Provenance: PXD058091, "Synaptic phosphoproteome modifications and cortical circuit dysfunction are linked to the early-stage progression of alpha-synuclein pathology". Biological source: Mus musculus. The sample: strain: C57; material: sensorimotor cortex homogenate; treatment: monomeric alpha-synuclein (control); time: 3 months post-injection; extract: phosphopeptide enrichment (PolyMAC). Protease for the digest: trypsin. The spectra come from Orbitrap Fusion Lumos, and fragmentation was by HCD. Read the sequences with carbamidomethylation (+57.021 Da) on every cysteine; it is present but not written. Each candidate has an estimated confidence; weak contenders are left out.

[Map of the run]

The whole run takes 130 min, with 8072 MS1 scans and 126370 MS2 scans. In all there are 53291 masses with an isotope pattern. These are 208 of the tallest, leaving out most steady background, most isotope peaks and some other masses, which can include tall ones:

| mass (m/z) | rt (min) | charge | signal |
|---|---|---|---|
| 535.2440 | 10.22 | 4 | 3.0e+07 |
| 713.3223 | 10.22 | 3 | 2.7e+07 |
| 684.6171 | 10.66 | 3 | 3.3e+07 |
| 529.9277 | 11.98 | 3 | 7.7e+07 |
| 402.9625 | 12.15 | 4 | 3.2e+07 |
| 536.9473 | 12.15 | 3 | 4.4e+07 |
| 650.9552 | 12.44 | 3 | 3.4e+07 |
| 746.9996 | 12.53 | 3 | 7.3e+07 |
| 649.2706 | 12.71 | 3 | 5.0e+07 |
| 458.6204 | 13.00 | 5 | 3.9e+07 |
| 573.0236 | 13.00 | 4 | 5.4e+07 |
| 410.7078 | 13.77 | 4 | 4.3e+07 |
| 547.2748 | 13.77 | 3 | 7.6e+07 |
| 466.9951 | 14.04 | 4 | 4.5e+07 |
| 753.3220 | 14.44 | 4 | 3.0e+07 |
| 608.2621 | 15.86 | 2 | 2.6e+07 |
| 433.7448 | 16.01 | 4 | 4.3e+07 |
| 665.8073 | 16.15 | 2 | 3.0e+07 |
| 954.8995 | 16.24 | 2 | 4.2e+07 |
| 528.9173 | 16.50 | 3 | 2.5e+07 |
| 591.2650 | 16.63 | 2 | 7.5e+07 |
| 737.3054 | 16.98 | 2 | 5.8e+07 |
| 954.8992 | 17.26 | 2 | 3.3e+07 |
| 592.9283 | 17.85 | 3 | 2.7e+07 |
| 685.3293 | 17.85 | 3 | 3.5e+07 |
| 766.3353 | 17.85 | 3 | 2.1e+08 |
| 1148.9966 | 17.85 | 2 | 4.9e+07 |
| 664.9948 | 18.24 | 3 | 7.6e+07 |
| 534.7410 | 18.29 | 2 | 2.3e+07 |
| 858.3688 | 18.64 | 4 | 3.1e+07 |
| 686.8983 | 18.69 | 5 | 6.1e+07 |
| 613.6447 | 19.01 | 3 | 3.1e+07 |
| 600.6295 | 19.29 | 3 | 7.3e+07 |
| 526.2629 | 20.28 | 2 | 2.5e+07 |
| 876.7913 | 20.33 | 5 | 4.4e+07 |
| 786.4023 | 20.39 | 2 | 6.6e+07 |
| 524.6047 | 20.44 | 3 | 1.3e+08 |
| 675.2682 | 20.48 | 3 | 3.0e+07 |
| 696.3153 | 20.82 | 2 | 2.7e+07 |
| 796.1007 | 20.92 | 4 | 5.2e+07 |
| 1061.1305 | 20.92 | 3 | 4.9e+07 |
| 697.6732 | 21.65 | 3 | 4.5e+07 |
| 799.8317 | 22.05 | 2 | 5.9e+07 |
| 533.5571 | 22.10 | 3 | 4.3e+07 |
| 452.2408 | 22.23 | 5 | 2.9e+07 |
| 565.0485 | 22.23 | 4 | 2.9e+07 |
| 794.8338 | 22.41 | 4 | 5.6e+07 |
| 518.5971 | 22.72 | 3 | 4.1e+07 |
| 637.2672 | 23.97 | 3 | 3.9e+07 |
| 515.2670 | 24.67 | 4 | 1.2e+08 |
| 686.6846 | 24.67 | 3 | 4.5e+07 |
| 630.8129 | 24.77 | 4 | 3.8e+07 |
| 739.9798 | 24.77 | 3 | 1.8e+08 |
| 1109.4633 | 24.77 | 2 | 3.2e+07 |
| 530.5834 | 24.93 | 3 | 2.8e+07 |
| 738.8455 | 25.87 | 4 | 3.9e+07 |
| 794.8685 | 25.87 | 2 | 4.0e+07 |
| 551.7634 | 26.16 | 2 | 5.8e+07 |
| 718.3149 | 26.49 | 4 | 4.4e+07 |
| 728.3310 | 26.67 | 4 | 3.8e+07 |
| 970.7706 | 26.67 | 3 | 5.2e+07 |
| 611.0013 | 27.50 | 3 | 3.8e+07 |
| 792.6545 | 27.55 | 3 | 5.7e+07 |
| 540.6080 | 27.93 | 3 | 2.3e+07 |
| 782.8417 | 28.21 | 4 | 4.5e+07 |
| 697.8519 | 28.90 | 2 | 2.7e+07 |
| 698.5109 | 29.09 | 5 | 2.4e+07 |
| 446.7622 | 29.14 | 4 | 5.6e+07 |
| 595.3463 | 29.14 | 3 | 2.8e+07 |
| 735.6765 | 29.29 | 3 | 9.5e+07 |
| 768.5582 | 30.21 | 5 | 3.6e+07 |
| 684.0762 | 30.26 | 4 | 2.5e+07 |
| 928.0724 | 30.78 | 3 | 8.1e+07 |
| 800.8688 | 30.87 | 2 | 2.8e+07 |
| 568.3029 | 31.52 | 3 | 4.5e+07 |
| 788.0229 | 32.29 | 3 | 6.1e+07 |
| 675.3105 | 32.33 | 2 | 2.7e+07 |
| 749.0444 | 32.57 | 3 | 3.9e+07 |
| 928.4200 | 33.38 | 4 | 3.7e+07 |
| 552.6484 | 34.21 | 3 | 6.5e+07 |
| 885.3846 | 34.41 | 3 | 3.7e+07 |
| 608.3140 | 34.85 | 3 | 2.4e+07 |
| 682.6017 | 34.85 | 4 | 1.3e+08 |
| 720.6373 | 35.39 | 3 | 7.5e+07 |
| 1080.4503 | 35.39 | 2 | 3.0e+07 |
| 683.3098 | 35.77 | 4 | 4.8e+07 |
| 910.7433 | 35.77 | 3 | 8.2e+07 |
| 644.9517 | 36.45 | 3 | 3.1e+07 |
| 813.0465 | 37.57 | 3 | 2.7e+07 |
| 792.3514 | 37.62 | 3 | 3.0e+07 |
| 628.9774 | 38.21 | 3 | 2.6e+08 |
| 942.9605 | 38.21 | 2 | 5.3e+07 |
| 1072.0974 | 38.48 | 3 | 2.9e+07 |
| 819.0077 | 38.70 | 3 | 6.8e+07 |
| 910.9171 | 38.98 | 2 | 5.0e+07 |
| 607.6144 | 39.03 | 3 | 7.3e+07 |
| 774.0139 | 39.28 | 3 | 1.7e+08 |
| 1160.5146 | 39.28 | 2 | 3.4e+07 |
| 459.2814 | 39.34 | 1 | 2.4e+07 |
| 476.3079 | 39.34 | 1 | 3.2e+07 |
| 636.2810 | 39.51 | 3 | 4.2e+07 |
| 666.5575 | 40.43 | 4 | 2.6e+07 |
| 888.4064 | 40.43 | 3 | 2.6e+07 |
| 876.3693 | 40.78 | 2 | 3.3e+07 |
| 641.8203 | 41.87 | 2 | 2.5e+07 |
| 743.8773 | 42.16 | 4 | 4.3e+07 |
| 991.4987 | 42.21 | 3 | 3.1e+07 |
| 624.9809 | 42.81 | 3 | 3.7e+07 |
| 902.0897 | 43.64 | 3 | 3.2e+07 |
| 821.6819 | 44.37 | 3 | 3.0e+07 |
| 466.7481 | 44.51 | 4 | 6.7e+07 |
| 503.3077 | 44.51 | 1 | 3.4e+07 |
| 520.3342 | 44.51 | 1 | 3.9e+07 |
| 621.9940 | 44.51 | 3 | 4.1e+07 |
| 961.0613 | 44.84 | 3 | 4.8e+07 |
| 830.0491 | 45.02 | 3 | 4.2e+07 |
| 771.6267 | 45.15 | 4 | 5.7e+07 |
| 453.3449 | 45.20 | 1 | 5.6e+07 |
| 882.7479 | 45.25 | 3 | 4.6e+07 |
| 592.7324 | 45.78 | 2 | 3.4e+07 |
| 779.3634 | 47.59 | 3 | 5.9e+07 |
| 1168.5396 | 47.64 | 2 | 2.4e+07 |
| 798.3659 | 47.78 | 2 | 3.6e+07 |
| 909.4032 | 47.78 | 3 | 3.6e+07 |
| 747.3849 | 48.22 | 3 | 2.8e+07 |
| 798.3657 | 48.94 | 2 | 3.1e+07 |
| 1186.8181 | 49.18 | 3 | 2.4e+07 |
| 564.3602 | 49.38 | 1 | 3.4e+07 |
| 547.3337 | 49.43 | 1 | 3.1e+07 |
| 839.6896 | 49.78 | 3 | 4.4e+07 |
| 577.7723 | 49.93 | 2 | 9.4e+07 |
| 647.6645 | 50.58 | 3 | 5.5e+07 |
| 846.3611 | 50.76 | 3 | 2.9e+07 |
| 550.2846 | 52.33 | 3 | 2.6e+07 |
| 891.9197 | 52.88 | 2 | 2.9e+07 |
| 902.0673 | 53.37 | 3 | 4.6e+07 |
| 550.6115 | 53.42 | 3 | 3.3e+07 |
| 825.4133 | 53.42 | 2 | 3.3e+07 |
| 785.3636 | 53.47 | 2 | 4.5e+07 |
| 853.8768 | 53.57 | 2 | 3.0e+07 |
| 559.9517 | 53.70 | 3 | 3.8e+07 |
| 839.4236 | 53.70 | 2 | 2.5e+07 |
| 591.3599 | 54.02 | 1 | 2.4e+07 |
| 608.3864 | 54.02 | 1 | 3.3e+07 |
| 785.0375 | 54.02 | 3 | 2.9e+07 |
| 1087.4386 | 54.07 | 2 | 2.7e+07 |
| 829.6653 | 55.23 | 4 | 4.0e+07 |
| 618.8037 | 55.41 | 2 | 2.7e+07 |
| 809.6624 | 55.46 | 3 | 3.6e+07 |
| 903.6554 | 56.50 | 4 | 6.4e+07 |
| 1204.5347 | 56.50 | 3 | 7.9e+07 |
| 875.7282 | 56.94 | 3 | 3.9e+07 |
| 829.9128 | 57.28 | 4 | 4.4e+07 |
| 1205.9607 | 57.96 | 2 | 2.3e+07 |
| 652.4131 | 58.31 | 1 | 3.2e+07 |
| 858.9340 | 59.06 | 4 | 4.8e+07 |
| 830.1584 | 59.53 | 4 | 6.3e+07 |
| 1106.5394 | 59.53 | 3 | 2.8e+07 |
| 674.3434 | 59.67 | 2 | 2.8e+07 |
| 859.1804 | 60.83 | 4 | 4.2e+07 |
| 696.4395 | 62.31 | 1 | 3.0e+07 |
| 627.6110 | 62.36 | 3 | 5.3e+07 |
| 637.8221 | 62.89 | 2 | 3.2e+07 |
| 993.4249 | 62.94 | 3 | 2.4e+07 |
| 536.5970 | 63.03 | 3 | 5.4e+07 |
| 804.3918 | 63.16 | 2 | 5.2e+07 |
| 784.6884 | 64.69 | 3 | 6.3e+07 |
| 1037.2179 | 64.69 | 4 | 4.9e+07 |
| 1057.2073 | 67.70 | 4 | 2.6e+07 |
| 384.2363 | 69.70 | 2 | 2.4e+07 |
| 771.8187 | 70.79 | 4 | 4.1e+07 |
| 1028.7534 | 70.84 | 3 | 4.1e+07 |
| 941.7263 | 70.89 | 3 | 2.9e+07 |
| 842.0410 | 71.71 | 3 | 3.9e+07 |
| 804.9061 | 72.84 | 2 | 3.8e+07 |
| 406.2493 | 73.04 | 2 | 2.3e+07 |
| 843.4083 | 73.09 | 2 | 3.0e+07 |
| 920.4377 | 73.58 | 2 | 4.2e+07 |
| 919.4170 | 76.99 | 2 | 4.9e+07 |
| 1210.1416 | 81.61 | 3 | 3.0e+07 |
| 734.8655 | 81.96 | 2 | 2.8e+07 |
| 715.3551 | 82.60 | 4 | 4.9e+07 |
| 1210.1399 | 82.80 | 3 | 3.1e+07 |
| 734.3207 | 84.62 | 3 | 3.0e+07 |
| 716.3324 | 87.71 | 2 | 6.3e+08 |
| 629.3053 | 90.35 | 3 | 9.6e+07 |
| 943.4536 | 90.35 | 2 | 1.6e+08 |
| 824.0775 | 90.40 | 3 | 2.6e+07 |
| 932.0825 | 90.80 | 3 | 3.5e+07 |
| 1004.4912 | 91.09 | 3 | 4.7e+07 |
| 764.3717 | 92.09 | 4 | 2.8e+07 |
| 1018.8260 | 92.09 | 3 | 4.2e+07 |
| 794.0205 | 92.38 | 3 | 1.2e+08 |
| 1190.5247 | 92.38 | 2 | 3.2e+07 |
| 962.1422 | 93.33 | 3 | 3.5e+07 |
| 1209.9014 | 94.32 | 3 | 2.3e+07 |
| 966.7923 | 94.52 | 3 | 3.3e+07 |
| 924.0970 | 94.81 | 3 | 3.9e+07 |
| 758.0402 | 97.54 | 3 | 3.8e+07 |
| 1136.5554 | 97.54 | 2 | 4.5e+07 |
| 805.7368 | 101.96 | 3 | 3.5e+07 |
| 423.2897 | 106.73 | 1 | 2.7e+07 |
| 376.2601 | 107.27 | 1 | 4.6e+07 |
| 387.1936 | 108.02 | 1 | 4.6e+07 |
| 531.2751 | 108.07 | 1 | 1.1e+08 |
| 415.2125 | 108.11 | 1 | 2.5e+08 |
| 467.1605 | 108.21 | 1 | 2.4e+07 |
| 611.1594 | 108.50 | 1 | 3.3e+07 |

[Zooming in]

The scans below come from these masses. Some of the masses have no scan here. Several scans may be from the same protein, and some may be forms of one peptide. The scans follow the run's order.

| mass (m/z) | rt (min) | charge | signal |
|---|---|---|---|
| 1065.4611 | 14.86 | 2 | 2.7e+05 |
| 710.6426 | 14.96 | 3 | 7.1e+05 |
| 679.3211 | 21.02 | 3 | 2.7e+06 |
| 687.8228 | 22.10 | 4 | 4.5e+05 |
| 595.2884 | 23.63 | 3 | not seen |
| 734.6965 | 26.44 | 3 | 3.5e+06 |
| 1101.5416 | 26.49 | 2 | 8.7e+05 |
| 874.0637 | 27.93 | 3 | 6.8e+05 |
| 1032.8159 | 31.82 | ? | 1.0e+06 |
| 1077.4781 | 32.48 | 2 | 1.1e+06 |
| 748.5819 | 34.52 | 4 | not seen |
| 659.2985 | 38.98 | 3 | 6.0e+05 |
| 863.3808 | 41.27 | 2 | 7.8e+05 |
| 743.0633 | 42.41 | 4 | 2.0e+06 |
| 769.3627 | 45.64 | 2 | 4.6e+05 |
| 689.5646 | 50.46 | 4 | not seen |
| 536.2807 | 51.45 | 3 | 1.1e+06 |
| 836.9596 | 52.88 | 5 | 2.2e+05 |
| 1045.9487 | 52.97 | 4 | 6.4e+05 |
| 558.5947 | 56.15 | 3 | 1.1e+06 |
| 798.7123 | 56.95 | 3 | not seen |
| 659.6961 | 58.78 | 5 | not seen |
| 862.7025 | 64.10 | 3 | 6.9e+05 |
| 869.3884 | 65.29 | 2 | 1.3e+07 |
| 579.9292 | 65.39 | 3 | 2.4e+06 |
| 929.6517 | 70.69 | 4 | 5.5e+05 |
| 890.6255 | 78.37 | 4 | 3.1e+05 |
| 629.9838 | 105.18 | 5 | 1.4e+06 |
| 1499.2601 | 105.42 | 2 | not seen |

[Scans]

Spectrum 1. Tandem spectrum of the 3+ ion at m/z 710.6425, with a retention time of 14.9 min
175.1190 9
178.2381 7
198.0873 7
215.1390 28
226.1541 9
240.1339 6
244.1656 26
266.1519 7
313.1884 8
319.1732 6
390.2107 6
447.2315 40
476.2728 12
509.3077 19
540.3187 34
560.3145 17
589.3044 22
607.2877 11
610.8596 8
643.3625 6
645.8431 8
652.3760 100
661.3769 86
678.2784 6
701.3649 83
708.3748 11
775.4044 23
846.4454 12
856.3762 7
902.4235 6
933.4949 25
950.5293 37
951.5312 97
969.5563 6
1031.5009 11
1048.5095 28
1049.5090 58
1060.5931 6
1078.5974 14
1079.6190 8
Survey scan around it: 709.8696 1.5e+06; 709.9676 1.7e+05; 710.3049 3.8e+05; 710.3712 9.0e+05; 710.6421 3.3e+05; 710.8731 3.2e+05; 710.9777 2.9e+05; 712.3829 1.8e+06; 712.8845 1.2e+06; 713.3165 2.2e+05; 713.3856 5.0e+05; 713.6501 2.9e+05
Assignments: {"y1+": 175.12, "y3+": 319.17, "y4+": 390.21, "y5+": 447.23, "y6+": 560.31, "y8+": 775.40, "y9+": 846.45}
Likeliest peptide: SSS[Phospho]PDKNEGSQSANTIGAGSR
Estimated probability: 0.35
Alternative assignments: S[Phospho]SSPDKNEGSQSANTIGAGSR (prob. 0.20); SSSPDKNEGSQS[Phospho]ANTIGAGSR (prob. 0.15); SSSPDKNEGS[Phospho]QSANTIGAGSR (prob. 0.10)
The doubt is over which residue is modified.

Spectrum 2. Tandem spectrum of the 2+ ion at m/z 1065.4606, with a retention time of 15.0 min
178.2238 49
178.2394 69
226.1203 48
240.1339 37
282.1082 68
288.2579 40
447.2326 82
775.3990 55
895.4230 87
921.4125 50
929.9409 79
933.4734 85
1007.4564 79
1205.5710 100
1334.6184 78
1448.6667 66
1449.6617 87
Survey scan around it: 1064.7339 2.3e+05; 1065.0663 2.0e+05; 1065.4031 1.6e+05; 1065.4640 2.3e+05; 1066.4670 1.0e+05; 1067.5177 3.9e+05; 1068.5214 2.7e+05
Assignments: {"y5+": 447.23, "y8+": 775.40, "y10+": 933.47, "y13+": 1205.57, "y14+": 1334.62, "y15+": 1448.67, "y15+ isotope": 1449.66}
Likeliest peptide: SSS[Phospho]PDKNEGSQSANTIGAGSR
Estimated probability: 0.50
Alternative assignments: SS[Phospho]SPDKNEGSQSANTIGAGSR (prob. 0.25); S[Phospho]SSPDKNEGSQSANTIGAGSR (prob. 0.15)
The doubt is over which residue is modified.

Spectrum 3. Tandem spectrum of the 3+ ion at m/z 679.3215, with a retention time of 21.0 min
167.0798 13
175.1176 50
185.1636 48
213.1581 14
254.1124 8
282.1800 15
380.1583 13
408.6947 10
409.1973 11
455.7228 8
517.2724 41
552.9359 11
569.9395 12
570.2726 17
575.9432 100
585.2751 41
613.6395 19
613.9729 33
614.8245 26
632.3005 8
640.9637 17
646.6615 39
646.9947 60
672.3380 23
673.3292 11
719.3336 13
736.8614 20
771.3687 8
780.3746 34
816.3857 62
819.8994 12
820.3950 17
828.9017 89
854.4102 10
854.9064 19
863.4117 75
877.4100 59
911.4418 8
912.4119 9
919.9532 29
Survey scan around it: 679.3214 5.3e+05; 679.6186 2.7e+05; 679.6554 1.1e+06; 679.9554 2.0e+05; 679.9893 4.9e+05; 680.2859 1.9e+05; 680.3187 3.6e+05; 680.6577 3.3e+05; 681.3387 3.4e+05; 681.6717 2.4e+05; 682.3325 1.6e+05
Assignments: no ion series assigned
Likeliest peptide: no confident match

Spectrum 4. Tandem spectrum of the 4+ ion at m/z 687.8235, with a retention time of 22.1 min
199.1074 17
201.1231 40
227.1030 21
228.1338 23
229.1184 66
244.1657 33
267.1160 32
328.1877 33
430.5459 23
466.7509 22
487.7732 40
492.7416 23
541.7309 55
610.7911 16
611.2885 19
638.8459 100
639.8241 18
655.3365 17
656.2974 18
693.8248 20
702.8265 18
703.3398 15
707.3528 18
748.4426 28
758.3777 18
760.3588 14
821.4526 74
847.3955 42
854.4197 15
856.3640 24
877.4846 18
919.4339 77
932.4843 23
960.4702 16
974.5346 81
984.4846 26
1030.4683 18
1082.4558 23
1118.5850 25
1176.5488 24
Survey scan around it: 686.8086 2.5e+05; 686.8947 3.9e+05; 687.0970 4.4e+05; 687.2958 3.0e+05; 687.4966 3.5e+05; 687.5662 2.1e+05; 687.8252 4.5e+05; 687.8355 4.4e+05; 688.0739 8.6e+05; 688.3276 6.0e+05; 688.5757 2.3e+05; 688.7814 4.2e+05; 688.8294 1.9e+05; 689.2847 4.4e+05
Assignments: {"y8++": 487.77, "b12-H3PO4++": 610.79, "b12-H3PO4++ isotope": 611.29, "b14-H3PO4++": 702.83, "y13-NH3++": 707.35, "y6+": 748.44, "y7+": 877.48, "y8+": 974.53, "y10+": 1118.59}
Likeliest peptide: ANQHTVKEDAGS[Phospho]PSQGSPETMQLKK
Estimated probability: 0.55
Alternative assignments: ANQHT[Phospho]VKEDAGSPSQGSPETMQLKK (prob. 0.30)
The doubt is over which residue is modified.

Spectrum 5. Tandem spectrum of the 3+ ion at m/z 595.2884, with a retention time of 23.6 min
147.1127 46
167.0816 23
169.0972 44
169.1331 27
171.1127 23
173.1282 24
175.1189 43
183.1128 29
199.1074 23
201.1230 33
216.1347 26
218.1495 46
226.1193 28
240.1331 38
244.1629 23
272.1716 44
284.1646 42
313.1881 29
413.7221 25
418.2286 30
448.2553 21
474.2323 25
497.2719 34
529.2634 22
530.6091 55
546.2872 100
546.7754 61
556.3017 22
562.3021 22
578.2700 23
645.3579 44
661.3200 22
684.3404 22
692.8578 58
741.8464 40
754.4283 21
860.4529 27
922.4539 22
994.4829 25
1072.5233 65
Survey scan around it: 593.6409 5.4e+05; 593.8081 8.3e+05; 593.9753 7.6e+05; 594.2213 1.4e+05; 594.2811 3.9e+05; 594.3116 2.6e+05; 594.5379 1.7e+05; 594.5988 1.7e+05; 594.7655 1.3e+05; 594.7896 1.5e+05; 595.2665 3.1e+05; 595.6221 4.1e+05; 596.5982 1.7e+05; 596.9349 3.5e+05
Assignments: {"y1+": 147.11, "int(AV)": 171.11, "a2+": 173.13, "b2-H2O+": 183.11, "int(TP)": 199.11, "b2+": 201.12, "int(SK)": 216.13, "y2+": 218.15, "int(PSK)": 313.19, "b8-H3PO4++": 413.72, "y4+": 418.23, "y5-NH3+": 529.26, "y5+": 546.29, "y6+": 645.36, "y14-H3PO4++": 692.86, "y14++": 741.85, "y9+": 860.45, "y11-H3PO4+": 1072.52}
Likeliest peptide: LSTPSKT[Phospho]EGSAVQAEAK
Estimated probability: 0.75
Alternative assignments: LSTPSKTEGS[Phospho]AVQAEAK (prob. 0.15); LSTPS[Phospho]KTEGSAVQAEAK (prob. 0.05)
The doubt is over which residue is modified.

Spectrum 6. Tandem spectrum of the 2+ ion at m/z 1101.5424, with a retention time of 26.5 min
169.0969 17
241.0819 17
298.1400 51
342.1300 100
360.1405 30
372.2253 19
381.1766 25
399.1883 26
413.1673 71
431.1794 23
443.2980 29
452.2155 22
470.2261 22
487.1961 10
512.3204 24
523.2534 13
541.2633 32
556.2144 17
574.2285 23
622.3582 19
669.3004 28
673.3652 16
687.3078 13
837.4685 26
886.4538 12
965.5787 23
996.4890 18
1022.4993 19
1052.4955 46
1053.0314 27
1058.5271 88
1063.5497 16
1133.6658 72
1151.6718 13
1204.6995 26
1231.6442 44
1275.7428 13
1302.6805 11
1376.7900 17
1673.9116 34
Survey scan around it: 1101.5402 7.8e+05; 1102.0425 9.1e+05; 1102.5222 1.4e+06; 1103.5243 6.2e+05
Assignments: {"int(AP)": 169.10, "b2-H2O+": 241.08, "int(PAE)": 298.14, "b3-H2O+": 342.13, "b3+": 360.14, "int(ETAP)": 399.19, "b4-H2O+": 413.17, "b4+": 431.18, "y4+": 443.30, "int(PAETA)": 470.23, "y5-H3PO4+": 512.32, "int(PAETAA)": 541.26, "int(PAPVEK)": 622.36, "y17-H3PO4++": 837.47, "y17++": 886.45, "y9-H3PO4+": 965.58, "y9+": 1063.55, "y11-H3PO4+": 1133.67, "y12-H3PO4+": 1204.70, "y11+": 1231.64, "y13-H3PO4+": 1275.74, "y12+": 1302.68, "y14-H3PO4+": 1376.79, "y17-H3PO4+": 1673.91}
Likeliest peptide: [Acetyl]-SETAPAETAAPAPVEKS[Phospho]PAKK
Estimated probability: 0.90

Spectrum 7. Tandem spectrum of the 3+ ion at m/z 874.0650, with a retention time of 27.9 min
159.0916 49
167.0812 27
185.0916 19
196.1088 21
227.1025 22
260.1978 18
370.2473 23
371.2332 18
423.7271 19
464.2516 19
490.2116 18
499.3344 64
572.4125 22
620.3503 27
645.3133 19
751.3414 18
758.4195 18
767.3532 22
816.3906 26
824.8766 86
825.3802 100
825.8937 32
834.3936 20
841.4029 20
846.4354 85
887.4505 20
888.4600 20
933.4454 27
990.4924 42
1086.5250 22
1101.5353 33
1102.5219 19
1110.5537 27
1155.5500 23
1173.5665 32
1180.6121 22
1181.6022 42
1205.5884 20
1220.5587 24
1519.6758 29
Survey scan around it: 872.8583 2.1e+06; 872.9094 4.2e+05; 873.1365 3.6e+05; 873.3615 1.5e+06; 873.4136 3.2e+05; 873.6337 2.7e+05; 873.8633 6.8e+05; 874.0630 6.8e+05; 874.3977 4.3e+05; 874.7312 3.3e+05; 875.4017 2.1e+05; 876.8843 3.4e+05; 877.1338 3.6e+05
Assignments: {"y2+": 260.20, "y3-H2O+": 370.25, "y3-NH3+": 371.23, "y7++": 423.73, "y5+": 620.35, "precursor-H3PO4+++": 841.40, "y7+": 846.44, "y9+": 990.49, "y10-NH3+": 1101.54, "y11+": 1205.59, "b12-H3PO4+": 1220.56}
Likeliest peptide: ANQHTVKEDAGS[Phospho]PSQGSPETMQLK
Estimated probability: 0.60
Alternative assignments: ANQHT[Phospho]VKEDAGSPSQGSPETMQLK (prob. 0.30)
The doubt is over which residue is modified.

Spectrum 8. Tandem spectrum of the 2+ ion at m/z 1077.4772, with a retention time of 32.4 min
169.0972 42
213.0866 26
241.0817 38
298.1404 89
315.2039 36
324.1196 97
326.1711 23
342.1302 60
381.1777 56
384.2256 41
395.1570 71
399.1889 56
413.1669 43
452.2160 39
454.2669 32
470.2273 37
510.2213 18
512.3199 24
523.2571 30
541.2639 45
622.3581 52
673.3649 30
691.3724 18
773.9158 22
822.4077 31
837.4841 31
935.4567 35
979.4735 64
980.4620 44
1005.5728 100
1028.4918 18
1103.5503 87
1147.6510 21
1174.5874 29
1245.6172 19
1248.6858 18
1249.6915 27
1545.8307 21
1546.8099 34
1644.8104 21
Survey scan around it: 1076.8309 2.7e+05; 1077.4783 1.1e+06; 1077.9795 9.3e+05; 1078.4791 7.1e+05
Assignments: {"int(AP)": 169.10, "b2-H3PO4+": 241.08, "int(PAE)": 298.14, "y3+": 315.20, "int(PVE)": 326.17, "b3-H3PO4+": 342.13, "y4-H3PO4+": 384.23, "int(ETAP)": 399.19, "b4-H3PO4+": 413.17, "int(PVEK)": 454.27, "int(PAETA)": 470.23, "b5-H3PO4+": 510.22, "y5-H3PO4+": 512.32, "int(PAETAA)": 541.26, "int(PAPVEK)": 622.36, "y16++": 822.41, "y8-H3PO4+": 837.48, "y8+": 935.46, "y10-H3PO4+": 1005.57, "precursor-H3PO4++": 1028.49, "y10+": 1103.55, "y12-H3PO4+": 1147.65, "y11+": 1174.59, "y12+": 1245.62, "y13-H3PO4+": 1248.69, "y16-H3PO4+": 1545.83}
Likeliest peptide: [Acetyl]-S[Phospho]ETAPAETAAPAPVEKS[Phospho]PAK
Estimated probability: 0.70
Alternative assignments: [Acetyl]-SET[Phospho]APAETAAPAPVEKS[Phospho]PAK (prob. 0.30)
The doubt is over which residue is modified.

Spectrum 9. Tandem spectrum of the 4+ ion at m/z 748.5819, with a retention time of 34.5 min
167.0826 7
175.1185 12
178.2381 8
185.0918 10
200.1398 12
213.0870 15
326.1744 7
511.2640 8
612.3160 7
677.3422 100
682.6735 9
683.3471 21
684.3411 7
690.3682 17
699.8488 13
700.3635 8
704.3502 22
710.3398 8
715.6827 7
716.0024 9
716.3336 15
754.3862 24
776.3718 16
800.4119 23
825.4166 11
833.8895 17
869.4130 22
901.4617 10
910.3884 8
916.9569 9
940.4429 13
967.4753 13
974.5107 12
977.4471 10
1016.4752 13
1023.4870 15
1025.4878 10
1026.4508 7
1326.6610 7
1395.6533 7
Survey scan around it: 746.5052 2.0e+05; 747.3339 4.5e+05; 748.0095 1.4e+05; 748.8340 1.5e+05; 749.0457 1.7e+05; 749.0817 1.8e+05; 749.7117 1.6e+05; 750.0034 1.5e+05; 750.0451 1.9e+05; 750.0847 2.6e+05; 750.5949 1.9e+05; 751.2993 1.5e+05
Assignments: {"y1+": 175.12, "int(DP-CO)": 185.09, "int(DP)": 213.09, "b5+": 511.26, "b6+": 612.32, "y12++": 677.34, "b7+": 683.35, "b8+": 754.39, "y14-H3PO4++": 776.37, "b9+": 825.42, "y15-H3PO4++": 833.89, "y16-H3PO4++": 869.41, "b10+": 940.44, "y18-H3PO4++": 977.45, "y18++": 1026.45}
Likeliest peptide: RGPAETAAADSEADT[Phospho]DPEEERIEAGPAR
Estimated probability: 0.90

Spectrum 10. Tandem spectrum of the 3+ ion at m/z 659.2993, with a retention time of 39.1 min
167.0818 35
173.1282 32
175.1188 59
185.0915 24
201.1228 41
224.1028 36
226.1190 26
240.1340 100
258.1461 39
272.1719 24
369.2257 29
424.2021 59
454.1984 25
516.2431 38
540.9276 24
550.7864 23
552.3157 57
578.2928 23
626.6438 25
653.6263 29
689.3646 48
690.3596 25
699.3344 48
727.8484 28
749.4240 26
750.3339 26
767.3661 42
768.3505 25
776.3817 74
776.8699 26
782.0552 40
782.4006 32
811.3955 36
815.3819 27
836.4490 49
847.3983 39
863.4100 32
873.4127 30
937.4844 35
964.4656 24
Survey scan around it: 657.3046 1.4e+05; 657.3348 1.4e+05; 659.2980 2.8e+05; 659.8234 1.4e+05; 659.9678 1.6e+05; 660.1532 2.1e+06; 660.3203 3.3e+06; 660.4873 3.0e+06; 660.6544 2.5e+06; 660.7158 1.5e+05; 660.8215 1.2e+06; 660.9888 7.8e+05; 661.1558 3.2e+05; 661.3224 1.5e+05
Assignments: {"y1+": 175.12, "b2-H2O+": 240.13, "b2+": 258.15, "y4+": 552.32, "precursor-H3PO4+++": 626.64, "precursor-NH3+++": 653.63, "y5+": 689.36, "y11++": 699.33, "y12++": 727.85, "y13-H2O++": 767.37, "y13++": 776.38, "y6+": 836.45, "y7+": 937.48}
Likeliest peptide: EKS[Phospho]PGTETETFHTIYR
Estimated probability: 0.95

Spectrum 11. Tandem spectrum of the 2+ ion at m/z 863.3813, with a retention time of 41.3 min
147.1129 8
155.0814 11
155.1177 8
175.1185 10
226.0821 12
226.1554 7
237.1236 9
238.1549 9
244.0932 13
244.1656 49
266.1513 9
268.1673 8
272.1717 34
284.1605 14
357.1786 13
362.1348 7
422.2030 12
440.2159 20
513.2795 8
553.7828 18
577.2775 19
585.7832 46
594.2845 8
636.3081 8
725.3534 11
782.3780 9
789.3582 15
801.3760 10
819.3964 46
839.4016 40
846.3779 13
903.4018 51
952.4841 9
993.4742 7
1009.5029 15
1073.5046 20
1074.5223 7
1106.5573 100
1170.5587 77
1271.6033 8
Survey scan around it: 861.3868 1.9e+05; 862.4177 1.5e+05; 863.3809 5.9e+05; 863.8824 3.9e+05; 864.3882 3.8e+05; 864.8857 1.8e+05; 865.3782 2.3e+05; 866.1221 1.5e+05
Assignments: {"int(PG)": 155.08, "y1+": 175.12, "b3-H3PO4+": 244.09, "int(PGL)": 268.17, "y2+": 272.17, "b4-H3PO4+": 357.18, "y5-CH4SO+": 513.28, "y12-CH4SO++": 553.78, "y5+": 577.28, "y12++": 585.78, "y13++": 636.31, "y7-CH4SO+": 725.35, "y8-CH4SO+": 782.38, "y7+": 789.36, "y9-CH4SO+": 839.40, "y8+": 846.38, "y9+": 903.40, "y10-CH4SO+": 952.48, "y11-CH4SO+": 1009.50, "y11+": 1073.50, "y12-CH4SO+": 1106.56, "y12+": 1170.56, "y13+": 1271.60}
Likeliest peptide: SSS[Phospho]LTPGLGGPDSM[Oxidation]APR
Estimated probability: 0.40
Alternative assignments: S[Phospho]SSLTPGLGGPDSM[Oxidation]APR (prob. 0.30); SS[Phospho]SLTPGLGGPDSM[Oxidation]APR (prob. 0.25)
The doubt is over which residue is modified.

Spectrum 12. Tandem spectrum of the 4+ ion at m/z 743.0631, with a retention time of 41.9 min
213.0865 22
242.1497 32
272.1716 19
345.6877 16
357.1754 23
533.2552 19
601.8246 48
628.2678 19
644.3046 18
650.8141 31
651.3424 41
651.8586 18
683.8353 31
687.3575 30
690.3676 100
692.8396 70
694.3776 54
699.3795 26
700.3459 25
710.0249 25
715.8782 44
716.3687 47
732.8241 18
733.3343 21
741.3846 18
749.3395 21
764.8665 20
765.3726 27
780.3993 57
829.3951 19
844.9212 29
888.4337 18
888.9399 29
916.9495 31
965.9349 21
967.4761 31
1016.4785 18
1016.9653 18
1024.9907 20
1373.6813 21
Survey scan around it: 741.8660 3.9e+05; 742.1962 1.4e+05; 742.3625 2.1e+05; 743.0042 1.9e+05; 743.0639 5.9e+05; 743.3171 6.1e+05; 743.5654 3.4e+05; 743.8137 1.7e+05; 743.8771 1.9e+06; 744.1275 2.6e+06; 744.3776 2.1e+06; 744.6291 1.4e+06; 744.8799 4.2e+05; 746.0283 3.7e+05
Assignments: {"int(DP)": 213.09, "b2+": 242.15, "y2+": 272.17, "y6++": 345.69, "b3+": 357.18, "y11-H3PO4++": 601.82, "y11++": 650.81, "y6+": 690.37, "y12++": 700.35, "y13-H3PO4++": 715.88, "y13++": 764.87, "y13++ isotope": 765.37, "y14-H3PO4++": 780.40, "y14++": 829.40, "y15-H3PO4++": 844.92, "y16-H3PO4++": 888.43, "y16-H3PO4++ isotope": 888.94, "y17-H3PO4++": 916.95, "y17++": 965.93, "y18-H3PO4++": 967.48, "y19-H3PO4++": 1024.99}
Likeliest peptide: LQDSS[Phospho]DPDTGSEEEVSSRLS[Phospho]PPHSPR
Estimated probability: 0.40
Alternative assignments: LQDS[Phospho]SDPDTGSEEEVSSRLS[Phospho]PPHSPR (prob. 0.35); LQDSS[Phospho]DPDTGSEEEVSS[Phospho]RLSPPHSPR (prob. 0.10); LQDS[Phospho]SDPDTGSEEEVSS[Phospho]RLSPPHSPR (prob. 0.05)
The doubt is over which residue is modified.

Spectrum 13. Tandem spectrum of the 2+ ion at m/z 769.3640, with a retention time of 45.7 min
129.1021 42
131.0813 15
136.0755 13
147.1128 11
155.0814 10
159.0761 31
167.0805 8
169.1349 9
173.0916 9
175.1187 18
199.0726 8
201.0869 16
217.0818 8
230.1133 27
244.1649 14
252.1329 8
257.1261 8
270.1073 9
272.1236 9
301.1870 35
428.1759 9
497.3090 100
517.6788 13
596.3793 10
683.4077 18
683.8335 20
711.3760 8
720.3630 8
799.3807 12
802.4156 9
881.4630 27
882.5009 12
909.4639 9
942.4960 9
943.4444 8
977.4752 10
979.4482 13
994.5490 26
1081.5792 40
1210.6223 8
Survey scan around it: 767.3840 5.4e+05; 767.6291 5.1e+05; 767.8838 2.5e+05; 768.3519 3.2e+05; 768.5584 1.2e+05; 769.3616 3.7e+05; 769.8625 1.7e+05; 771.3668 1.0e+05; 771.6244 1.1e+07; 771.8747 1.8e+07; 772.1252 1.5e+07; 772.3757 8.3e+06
Assignments: {"y1-H2O+": 129.10, "a2+": 131.08, "y1+": 147.11, "int(GP)": 155.08, "b2+": 159.08, "int(AE-CO)": 173.09, "int(ES-H2O)": 199.07, "int(AE)": 201.09, "int(ES)": 217.08, "b3+": 230.11, "y2+": 244.16, "int(AAE)": 272.12, "y3+": 301.19, "b5-H2O+": 428.18, "y5+": 497.31, "y6+": 596.38, "y7+": 683.41, "b10-H3PO4+": 943.44, "y9+": 979.45, "y10-H3PO4+": 994.55, "y11-H3PO4+": 1081.58, "y12-H3PO4+": 1210.62}
Likeliest peptide: SAAESIS[Phospho]ESVPVGPK
Estimated probability: 0.98

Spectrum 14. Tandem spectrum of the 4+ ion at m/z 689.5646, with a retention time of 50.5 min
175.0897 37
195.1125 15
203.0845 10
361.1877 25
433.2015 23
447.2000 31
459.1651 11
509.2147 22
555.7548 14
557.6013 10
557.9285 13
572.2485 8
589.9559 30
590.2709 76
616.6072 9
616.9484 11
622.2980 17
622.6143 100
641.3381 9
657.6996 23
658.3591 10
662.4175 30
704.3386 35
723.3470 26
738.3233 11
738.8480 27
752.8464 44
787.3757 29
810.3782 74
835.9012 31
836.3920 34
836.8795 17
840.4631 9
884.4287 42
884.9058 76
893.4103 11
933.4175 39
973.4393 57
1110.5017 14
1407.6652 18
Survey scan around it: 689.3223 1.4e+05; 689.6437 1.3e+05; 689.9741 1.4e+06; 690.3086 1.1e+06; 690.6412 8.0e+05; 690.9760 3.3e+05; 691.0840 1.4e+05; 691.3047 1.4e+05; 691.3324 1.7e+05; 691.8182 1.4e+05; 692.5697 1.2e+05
Assignments: {"int(PP)": 195.11, "y3-NH3++": 203.08, "int(PPPS[Phospho])": 459.17, "y4+": 509.21, "y9++": 555.75, "y5+": 622.30, "y16+++": 622.61, "y12++": 704.34, "y6+": 723.35, "y13-H3PO4++": 738.85, "y14-H3PO4++": 787.38, "y7+": 810.38, "y15-H3PO4++": 835.90, "y16-H3PO4++": 884.43, "y16++": 933.42, "y8+": 973.44, "y9+": 1110.50, "y12+": 1407.67}
Likeliest peptide: TLDWRAM[Oxidation]PPPS[Phospho]PSLHYSTLSCSR
Estimated probability: 0.98

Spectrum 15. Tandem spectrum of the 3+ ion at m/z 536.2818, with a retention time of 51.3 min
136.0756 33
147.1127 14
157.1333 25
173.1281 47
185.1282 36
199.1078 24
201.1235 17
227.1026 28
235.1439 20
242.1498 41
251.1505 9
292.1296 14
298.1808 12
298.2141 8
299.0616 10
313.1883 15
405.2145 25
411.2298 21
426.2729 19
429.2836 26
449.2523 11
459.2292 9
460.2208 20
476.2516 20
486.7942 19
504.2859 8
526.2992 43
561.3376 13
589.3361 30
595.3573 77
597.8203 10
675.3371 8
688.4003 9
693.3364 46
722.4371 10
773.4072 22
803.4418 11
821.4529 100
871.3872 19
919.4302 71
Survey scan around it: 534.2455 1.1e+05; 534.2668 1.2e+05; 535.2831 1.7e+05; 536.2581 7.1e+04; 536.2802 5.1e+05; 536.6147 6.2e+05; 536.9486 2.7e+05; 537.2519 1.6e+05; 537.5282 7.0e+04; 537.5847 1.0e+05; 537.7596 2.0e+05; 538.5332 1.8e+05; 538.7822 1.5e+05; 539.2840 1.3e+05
Assignments: {"imm Y": 136.08, "y1+": 147.11, "a2+": 157.13, "b2+": 185.13, "int(PE-CO)": 199.11, "int(PE)": 227.10, "int(LQ)": 242.15, "int(QY)": 292.13, "y6-H3PO4++": 298.18, "b3+": 298.21, "int(ALQ)": 313.19, "int(LQY)": 405.21, "y8-H3PO4++": 411.23, "b4+": 426.27, "y4+": 429.28, "y8++": 460.22, "int(ALQY)": 476.25, "int(LQYV)": 504.29, "a5+": 561.34, "b5+": 589.34, "y6-H3PO4+": 595.36, "b6+": 688.40, "y6+": 693.34, "y8-H3PO4+": 821.45, "y8+": 919.43}
Likeliest peptide: LALQYVPEPS[Phospho]PGKK
Estimated probability: 0.99

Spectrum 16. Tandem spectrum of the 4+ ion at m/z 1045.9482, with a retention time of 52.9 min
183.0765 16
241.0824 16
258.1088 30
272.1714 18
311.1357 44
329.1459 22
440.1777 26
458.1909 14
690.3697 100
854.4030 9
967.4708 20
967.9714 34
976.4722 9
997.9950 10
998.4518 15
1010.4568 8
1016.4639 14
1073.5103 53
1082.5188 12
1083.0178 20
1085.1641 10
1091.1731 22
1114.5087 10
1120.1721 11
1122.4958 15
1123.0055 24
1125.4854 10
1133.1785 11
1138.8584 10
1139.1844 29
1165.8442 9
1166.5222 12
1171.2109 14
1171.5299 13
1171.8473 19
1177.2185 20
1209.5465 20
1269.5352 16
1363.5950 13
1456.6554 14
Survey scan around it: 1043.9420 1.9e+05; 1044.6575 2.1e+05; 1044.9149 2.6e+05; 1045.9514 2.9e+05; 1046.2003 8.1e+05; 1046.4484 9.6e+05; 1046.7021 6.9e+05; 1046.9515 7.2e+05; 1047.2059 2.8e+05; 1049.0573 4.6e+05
Assignments: {"b2-H2O+": 183.08, "int(QE)": 258.11, "y2+": 272.17, "b3-H2O+": 311.14, "b3+": 329.15, "b4-H2O+": 440.18, "b4+": 458.19, "y6+": 690.37, "y18-H3PO4++": 967.47, "y18-H3PO4++ isotope": 967.97, "y18++": 1016.46, "y20-H3PO4++": 1073.51, "y20++": 1122.50, "y20++ isotope": 1123.01}
Likeliest peptide: EAQELGS[Phospho]PEDRLQDSSDPDTGSEEEVSSRLS[Phospho]PPHSPR
Estimated probability: 0.30
Alternative assignments: EAQELGS[Phospho]PEDRLQDSSDPDTGSEEEVSS[Phospho]RLSPPHSPR (prob. 0.05); EAQELGS[Phospho]PEDRLQDSSDPDTGSEEEVS[Phospho]SRLSPPHSPR (prob. 0.05)
The doubt is over which residue is modified.

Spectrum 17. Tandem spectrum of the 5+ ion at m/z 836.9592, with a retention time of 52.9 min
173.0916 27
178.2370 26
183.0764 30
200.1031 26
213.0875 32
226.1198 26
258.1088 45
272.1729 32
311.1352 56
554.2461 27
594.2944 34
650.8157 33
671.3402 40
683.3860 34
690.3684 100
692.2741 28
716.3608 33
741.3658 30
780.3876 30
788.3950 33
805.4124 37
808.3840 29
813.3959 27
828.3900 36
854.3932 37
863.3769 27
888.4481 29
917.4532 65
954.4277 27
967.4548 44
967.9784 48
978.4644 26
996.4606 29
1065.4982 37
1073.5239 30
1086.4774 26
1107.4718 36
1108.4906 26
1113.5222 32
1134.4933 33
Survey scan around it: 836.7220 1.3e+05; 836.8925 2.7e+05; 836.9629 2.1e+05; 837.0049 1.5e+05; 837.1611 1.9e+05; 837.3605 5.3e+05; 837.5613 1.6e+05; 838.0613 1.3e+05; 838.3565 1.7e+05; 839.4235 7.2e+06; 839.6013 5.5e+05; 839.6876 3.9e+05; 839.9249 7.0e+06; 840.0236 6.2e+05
Assignments: {"a2+": 173.09, "b2-H2O+": 183.08, "y2+": 272.17, "b3-H2O+": 311.14, "b5-NH3+": 554.25, "y11++": 650.82, "y6+": 690.37, "y14-H3PO4++": 780.39, "y16-H3PO4++": 888.45, "y18-H3PO4++": 967.45, "y20-H3PO4++": 1073.52}
Likeliest peptide: EAQELGS[Phospho]PEDRLQDSSDPDTGSEEEVSSRLS[Phospho]PPHSPR
Estimated probability: 0.35
Alternative assignments: EAQELGSPEDRLQDS[Phospho]SDPDTGSEEEVSSRLS[Phospho]PPHSPR (prob. 0.05); EAQELGSPEDRLQDSS[Phospho]DPDTGSEEEVSSRLS[Phospho]PPHSPR (prob. 0.05)
The doubt is over which residue is modified.

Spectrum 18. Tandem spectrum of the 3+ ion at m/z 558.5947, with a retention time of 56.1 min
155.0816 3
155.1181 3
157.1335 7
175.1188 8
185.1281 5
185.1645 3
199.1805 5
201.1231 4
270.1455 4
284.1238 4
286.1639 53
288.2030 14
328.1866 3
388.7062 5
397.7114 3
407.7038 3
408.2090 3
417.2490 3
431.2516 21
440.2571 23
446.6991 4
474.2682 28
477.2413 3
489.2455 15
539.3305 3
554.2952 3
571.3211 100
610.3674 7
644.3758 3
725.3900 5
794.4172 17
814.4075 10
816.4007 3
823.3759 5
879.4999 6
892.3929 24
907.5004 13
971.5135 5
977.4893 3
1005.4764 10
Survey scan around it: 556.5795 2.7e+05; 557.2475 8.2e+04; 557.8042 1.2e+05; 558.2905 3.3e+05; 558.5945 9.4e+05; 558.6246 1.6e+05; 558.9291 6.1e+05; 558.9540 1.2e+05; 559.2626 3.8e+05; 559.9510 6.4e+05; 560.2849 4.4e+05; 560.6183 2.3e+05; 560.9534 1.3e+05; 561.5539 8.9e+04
Assignments: {"int(PG)": 155.08, "y1+": 175.12, "a2+": 199.18, "int(PGE)": 284.12, "y5++": 286.16, "y2+": 288.20, "y3+": 417.25, "b8-H3PO4++": 446.70, "y4+": 474.27, "b5-H3PO4+": 539.33, "y5-NH3+": 554.30, "y5+": 571.32, "b6-H3PO4+": 610.37, "b7-H3PO4+": 725.39, "b7+": 823.38, "b8-H3PO4+": 892.39, "b9-H3PO4+": 1005.48}
Likeliest peptide: LLRSS[Phospho]ADS[Phospho]LPGELR
Estimated probability: 0.50
Alternative assignments: LLRS[Phospho]SADS[Phospho]LPGELR (prob. 0.45)
The doubt is over which residue is modified.

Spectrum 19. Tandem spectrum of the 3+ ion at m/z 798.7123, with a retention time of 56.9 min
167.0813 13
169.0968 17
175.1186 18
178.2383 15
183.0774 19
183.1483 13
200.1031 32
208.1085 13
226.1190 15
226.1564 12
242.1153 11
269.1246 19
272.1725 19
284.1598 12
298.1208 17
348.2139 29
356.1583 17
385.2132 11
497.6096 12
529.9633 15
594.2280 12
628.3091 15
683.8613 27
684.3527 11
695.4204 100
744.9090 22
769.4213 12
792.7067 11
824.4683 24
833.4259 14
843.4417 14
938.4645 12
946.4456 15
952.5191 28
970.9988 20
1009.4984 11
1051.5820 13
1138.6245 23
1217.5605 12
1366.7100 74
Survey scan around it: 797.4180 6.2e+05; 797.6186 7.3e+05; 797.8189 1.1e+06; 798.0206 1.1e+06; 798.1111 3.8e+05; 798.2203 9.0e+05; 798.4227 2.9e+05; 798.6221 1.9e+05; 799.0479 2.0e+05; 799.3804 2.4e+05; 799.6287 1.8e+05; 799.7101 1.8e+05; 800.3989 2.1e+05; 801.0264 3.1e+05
Assignments: {"int(PA)": 169.10, "y1+": 175.12, "b2-NH3+": 183.08, "b2+": 200.10, "int(KP)": 226.16, "b3-H2O+": 269.12, "y2+": 272.17, "y6++": 348.21, "b4-H3PO4+": 356.16, "y12++": 683.86, "y6+": 695.42, "precursor-H2O+++": 792.71, "y7+": 824.47, "y15++": 843.44, "y8+": 952.52, "y18++": 971.00, "y9+": 1051.58, "y10+": 1138.62, "y12+": 1366.71}
Likeliest peptide: AQSS[Phospho]PASATFPMSVQEPPTKPR
Estimated probability: 0.65
Alternative assignments: AQS[Phospho]SPASATFPMSVQEPPTKPR (prob. 0.30)
The doubt is over which residue is modified.

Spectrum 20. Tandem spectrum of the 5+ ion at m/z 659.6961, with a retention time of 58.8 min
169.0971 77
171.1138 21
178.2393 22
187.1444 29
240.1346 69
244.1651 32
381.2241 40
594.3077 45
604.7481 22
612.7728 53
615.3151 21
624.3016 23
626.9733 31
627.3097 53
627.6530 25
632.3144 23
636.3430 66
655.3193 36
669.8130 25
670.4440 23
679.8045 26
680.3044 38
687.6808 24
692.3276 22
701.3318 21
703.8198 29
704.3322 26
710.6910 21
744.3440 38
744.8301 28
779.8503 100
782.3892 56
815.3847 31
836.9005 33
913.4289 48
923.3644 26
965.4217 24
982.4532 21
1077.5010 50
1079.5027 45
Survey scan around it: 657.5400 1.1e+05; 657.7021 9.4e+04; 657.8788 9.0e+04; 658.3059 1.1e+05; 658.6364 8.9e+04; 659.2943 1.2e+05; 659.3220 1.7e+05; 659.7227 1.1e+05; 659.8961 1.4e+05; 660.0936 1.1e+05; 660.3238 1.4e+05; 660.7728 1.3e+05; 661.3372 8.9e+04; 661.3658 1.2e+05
Assignments: {"y3+": 381.22, "b11-H3PO4++": 612.77, "y6+": 636.34, "y13++": 679.80, "y13++ isotope": 680.30, "y14++": 744.34, "y15++": 779.85, "y10+": 1077.50}
Likeliest peptide: T[Phospho]PSELHNDNFSLSTIAEGSHPNDDPSAPHK
Estimated probability: 0.45
Alternative assignments: TPS[Phospho]ELHNDNFSLSTIAEGSHPNDDPSAPHK (prob. 0.10); TPSELHNDNFS[Phospho]LSTIAEGSHPNDDPSAPHK (prob. 0.05)
The doubt is over which residue is modified.

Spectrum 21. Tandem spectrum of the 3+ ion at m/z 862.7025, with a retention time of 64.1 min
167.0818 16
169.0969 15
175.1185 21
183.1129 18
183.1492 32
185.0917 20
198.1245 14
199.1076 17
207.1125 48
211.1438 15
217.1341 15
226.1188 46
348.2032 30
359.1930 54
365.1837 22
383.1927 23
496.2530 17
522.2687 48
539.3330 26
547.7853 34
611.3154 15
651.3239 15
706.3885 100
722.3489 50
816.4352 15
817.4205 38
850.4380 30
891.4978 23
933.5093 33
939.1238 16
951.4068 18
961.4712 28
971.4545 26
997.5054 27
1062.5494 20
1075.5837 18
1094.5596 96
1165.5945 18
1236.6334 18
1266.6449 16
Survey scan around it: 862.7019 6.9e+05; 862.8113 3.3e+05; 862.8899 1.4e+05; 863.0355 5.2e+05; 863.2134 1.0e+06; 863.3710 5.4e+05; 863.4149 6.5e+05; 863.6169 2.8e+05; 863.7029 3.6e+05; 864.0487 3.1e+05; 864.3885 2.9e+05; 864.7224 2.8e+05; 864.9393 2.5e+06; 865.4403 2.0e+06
Assignments: {"a2+": 207.11, "int(PLH)": 348.20, "y3+": 359.19, "y4+": 496.25, "y6+": 706.39, "y7-H2O+": 816.44, "y7-NH3+": 817.42, "y8+": 933.51, "y9+": 1062.55, "y11+": 1266.64}
Likeliest peptide: YAPTTT[Phospho]PS[Phospho]PEDGFEVQPLHPDK
Estimated probability: 0.45
Alternative assignments: YAPTT[Phospho]TPS[Phospho]PEDGFEVQPLHPDK (prob. 0.15); YAPT[Phospho]TTPS[Phospho]PEDGFEVQPLHPDK (prob. 0.10); YAPTT[Phospho]T[Phospho]PSPEDGFEVQPLHPDK (prob. 0.05)
The doubt is over which residue is modified.

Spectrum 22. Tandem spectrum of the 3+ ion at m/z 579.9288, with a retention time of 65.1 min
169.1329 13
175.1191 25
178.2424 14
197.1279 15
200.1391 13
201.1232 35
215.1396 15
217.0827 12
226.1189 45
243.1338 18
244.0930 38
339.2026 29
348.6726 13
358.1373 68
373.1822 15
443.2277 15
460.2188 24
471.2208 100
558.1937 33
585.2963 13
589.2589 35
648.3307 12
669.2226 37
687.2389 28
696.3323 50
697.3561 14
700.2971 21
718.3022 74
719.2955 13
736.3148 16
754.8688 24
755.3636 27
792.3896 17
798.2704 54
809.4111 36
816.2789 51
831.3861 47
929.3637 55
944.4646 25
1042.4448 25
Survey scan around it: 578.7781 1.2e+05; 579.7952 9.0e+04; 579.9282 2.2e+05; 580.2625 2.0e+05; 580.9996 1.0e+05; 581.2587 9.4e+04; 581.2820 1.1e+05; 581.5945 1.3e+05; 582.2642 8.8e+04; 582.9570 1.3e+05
Assignments: {"int(LE-CO)": 215.14, "y2-H3PO4+": 217.08, "int(PQ)": 226.12, "int(LE)": 243.13, "b2+": 244.09, "int(LPQ)": 339.20, "b3+": 358.14, "y3-H3PO4+": 373.18, "a4+": 443.23, "y4-H3PO4+": 460.22, "b4+": 471.22, "y4+": 558.19, "y10-H3PO4++": 585.30, "y5-H3PO4+": 589.26, "y5-H2O+": 669.22, "y5+": 687.24, "b6+": 696.33, "y6-H3PO4+": 718.30, "b7-NH3+": 792.39, "y6-H2O+": 798.27, "b7+": 809.41, "y6+": 816.28, "y7-H3PO4+": 831.39, "y7+": 929.36, "y8-H3PO4+": 944.46, "y8+": 1042.44}
Likeliest peptide: DQNLPQILEESRS[Phospho]E
Estimated probability: 0.85
Alternative assignments: DQNLPQILEES[Phospho]RSE (prob. 0.10)
The doubt is over which residue is modified.

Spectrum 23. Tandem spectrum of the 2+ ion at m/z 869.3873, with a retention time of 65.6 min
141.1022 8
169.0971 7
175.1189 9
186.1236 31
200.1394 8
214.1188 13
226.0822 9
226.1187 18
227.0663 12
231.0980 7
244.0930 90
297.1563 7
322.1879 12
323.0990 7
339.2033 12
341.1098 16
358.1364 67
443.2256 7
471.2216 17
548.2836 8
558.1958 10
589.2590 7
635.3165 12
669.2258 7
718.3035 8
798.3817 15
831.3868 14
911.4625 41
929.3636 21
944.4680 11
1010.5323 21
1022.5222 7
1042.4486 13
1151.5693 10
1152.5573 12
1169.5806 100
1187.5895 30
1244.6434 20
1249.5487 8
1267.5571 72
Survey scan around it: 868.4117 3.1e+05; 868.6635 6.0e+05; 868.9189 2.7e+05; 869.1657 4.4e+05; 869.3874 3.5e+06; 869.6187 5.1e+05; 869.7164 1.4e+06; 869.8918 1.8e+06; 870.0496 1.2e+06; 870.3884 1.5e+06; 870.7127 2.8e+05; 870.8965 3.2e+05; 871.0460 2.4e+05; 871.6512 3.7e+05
The same neutral mass as scan 22, in a different charge state and at about the same time. Recurring here: scan 22's b2+, b3+, b4+, y4+, y7+ and y8+.
Assignments: {"b2-H2O+": 226.08, "int(PQ)": 226.12, "b2-NH3+": 227.07, "b2+": 244.09, "int(LPQ)": 339.20, "b3-NH3+": 341.11, "b3+": 358.14, "a4+": 443.23, "b4+": 471.22, "y4+": 558.20, "y5-H3PO4+": 589.26, "y5-H2O+": 669.23, "y6-H3PO4+": 718.30, "y7-H3PO4+": 831.39, "y7+": 929.36, "y8-H3PO4+": 944.47, "y8+": 1042.45, "y10-H3PO4+": 1169.58, "y10-H2O+": 1249.55, "y10+": 1267.56}
Likeliest peptide: DQNLPQILEESRS[Phospho]E
Estimated probability: 0.55
Alternative assignments: DQNLPQILEES[Phospho]RSE (prob. 0.45)
The doubt is over which residue is modified.

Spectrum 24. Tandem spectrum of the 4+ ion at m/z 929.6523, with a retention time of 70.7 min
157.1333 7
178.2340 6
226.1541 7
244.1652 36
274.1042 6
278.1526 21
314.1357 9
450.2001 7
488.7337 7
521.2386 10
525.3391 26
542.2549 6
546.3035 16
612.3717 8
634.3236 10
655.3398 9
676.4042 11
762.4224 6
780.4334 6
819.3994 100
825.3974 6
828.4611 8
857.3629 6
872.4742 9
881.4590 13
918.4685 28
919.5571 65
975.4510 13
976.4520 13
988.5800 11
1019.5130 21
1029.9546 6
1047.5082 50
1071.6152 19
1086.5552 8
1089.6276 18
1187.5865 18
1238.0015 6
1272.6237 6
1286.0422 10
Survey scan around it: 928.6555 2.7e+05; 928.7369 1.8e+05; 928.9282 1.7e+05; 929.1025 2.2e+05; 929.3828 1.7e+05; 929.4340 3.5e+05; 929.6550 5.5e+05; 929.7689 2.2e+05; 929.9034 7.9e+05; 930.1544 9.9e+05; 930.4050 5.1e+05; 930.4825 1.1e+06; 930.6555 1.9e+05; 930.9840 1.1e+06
Assignments: {"int(TGD)": 274.10, "y2+": 278.15, "int(PTD)": 314.14, "y4+": 450.20, "y5+": 521.24, "b4+": 546.30, "y6+": 634.32, "y7+": 762.42, "b7+": 819.40, "b8+": 918.47, "a9+": 1019.51, "b9+": 1047.51, "y23-H3PO4++": 1286.04}
Likeliest peptide: REFITGDVEPTDAESAWHS[Phospho]ENEEEDKLAGDMK
Estimated probability: 0.55
Alternative assignments: REFITGDVEPTDAES[Phospho]AWHSENEEEDKLAGDMK (prob. 0.20); REFITGDVEPT[Phospho]DAESAWHSENEEEDKLAGDMK (prob. 0.10)
The doubt is over which residue is modified.

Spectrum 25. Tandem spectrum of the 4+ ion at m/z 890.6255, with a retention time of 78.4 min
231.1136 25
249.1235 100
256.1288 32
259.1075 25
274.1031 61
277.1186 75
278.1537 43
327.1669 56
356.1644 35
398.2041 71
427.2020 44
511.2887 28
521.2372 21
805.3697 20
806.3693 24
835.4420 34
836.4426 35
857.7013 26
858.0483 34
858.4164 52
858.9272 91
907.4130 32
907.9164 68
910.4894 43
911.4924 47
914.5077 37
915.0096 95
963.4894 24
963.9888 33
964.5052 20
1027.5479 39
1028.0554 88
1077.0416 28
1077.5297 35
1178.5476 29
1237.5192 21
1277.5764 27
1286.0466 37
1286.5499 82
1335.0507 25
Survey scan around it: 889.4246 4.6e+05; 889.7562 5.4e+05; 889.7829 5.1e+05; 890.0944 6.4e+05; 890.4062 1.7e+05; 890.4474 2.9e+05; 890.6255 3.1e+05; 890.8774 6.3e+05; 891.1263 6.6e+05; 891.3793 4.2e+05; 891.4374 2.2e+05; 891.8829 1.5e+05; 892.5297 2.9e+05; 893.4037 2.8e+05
Assignments: {"a2+": 249.12, "b2-H2O+": 259.11, "b2+": 277.12, "y2+": 278.15, "y5+": 521.24, "y22-H3PO4++": 1237.52, "y23-H3PO4++": 1286.05, "y23-H3PO4++ isotope": 1286.55, "y23++": 1335.05}
Likeliest peptide: EFITGDVEPTDAES[Phospho]AWHSENEEEDKLAGDMK
Estimated probability: 0.30
Alternative assignments: EFITGDVEPTDAESAWHS[Phospho]ENEEEDKLAGDMK (prob. 0.20); EFITGDVEPT[Phospho]DAESAWHSENEEEDKLAGDMK (prob. 0.10)
The doubt is over which residue is modified.

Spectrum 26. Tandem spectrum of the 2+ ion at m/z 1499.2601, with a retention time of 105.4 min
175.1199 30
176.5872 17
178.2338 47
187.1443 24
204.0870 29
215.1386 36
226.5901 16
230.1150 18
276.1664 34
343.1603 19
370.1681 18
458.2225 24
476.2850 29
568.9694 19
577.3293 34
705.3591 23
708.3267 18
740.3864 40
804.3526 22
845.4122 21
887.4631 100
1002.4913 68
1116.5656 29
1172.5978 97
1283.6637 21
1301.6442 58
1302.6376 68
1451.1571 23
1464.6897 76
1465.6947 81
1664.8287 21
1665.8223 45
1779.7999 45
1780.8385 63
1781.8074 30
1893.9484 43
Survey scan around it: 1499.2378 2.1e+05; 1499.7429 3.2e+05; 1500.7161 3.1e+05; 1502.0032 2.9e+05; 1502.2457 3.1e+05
Assignments: {"y1+": 175.12, "a2+": 187.14, "b2+": 215.14, "y2+": 276.17, "b5-H2O+": 458.22, "y4+": 476.29, "y5+": 577.33, "y6+": 740.39, "y7+": 887.46, "y8+": 1002.49, "y10+": 1172.60, "y11+": 1301.64, "y11+ isotope": 1302.64, "y12+": 1464.69, "y12+ isotope": 1465.69, "y14+": 1664.83}
Likeliest peptide: TLSSSTKASIEIDSLYEGIDFYTSITR
Estimated probability: 0.90

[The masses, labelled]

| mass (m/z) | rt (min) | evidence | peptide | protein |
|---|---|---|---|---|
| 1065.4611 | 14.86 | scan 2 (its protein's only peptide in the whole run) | SSS[Phospho]PDKNEGSQSANTIGAGSR (site uncertain) | Clasp2 (rests on one peptide) |
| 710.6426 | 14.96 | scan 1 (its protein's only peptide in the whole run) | SSS[Phospho]PDKNEGSQSANTIGAGSR (only a guess) | Clasp2, if the peptide is right (rests on one peptide) |
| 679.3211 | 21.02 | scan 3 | unlabelled | - |
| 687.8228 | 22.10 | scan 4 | ANQHTVKEDAGS[Phospho]PSQGSPETMQLKK (site uncertain) | Slc7a6 |
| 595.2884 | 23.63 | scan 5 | LSTPSKT[Phospho]EGSAVQAEAK (site uncertain) | Agap2 |
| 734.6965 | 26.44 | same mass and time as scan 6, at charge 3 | [Acetyl]-SETAPAETAAPAPVEKS[Phospho]PAKK | H1-5 |
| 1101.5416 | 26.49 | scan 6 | [Acetyl]-SETAPAETAAPAPVEKS[Phospho]PAKK | H1-5 |
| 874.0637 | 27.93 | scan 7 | ANQHTVKEDAGS[Phospho]PSQGSPETMQLK (site uncertain) | Slc7a6 |
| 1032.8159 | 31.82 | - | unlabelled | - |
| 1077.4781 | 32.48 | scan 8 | [Acetyl]-S[Phospho]ETAPAETAAPAPVEKS[Phospho]PAK (site uncertain) | H1-5 |
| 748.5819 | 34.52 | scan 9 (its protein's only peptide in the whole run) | RGPAETAAADSEADT[Phospho]DPEEERIEAGPAR | Fbxo31 (rests on one peptide) |
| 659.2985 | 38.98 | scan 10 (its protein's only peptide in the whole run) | EKS[Phospho]PGTETETFHTIYR | Tmem186 (rests on one peptide) |
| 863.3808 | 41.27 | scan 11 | SSS[Phospho]LTPGLGGPDSM[Oxidation]APR (site uncertain) | Shisa7 |
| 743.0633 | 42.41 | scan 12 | LQDSS[Phospho]DPDTGSEEEVSSRLS[Phospho]PPHSPR (site uncertain) | Arhgef2 |
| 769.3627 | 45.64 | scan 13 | SAAESIS[Phospho]ESVPVGPK | Usp5 |
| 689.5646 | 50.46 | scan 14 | TLDWRAM[Oxidation]PPPS[Phospho]PSLHYSTLSCSR | Shisa7 |
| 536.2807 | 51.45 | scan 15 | LALQYVPEPS[Phospho]PGKK | Sytl2 |
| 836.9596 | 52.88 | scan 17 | EAQELGS[Phospho]PEDRLQDSSDPDTGSEEEVSSRLS[Phospho]PPHSPR (only a guess) | Arhgef2, if the peptide is right |
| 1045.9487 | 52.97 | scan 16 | EAQELGS[Phospho]PEDRLQDSSDPDTGSEEEVSSRLS[Phospho]PPHSPR (only a guess) | Arhgef2, if the peptide is right |
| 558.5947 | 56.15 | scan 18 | LLRSS[Phospho]ADS[Phospho]LPGELR (site uncertain) | a variant or close relative of Ncoa5 |
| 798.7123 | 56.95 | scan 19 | AQSS[Phospho]PASATFPMSVQEPPTKPR (site uncertain) | Hdac4 |
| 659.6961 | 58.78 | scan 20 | T[Phospho]PSELHNDNFSLSTIAEGSHPNDDPSAPHK (only a guess) | Cspg5, if the peptide is right |
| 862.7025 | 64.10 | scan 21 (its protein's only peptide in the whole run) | YAPTTT[Phospho]PS[Phospho]PEDGFEVQPLHPDK (only a guess) | Slc6a9, if the peptide is right (rests on one peptide) |
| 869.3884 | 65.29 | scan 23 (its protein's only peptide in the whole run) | DQNLPQILEESRS[Phospho]E (site uncertain) | Cntnap1 (rests on one peptide) |
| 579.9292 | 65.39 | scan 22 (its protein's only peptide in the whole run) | DQNLPQILEESRS[Phospho]E (site uncertain) | Cntnap1 (rests on one peptide) |
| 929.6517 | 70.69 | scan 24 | REFITGDVEPTDAESAWHS[Phospho]ENEEEDKLAGDMK (site uncertain) | Nap1l4 |
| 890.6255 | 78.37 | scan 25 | EFITGDVEPTDAES[Phospho]AWHSENEEEDKLAGDMK (only a guess) | Nap1l4, if the peptide is right |
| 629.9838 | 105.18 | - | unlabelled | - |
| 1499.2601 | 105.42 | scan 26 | TLSSSTKASIEIDSLYEGIDFYTSITR | a variant or close relative of Hspa8 |

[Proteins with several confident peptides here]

- Scans 4 and 7: 2 peptides of Y+L amino acid transporter 2 (Slc7a6, Q8BGK6). These scans cover residues 19-43 of its 515 residues.
- Scans 6 and 8: 2 peptides of Histone H1.5 (H1-5, P43276). These scans cover residues 2-22 of its 223 residues.
- Scans 11 and 14: 2 peptides of Protein shisa-7 (Shisa7, Q8C3Q5). These scans cover residues 248-264 and 294-316 of its 558 residues.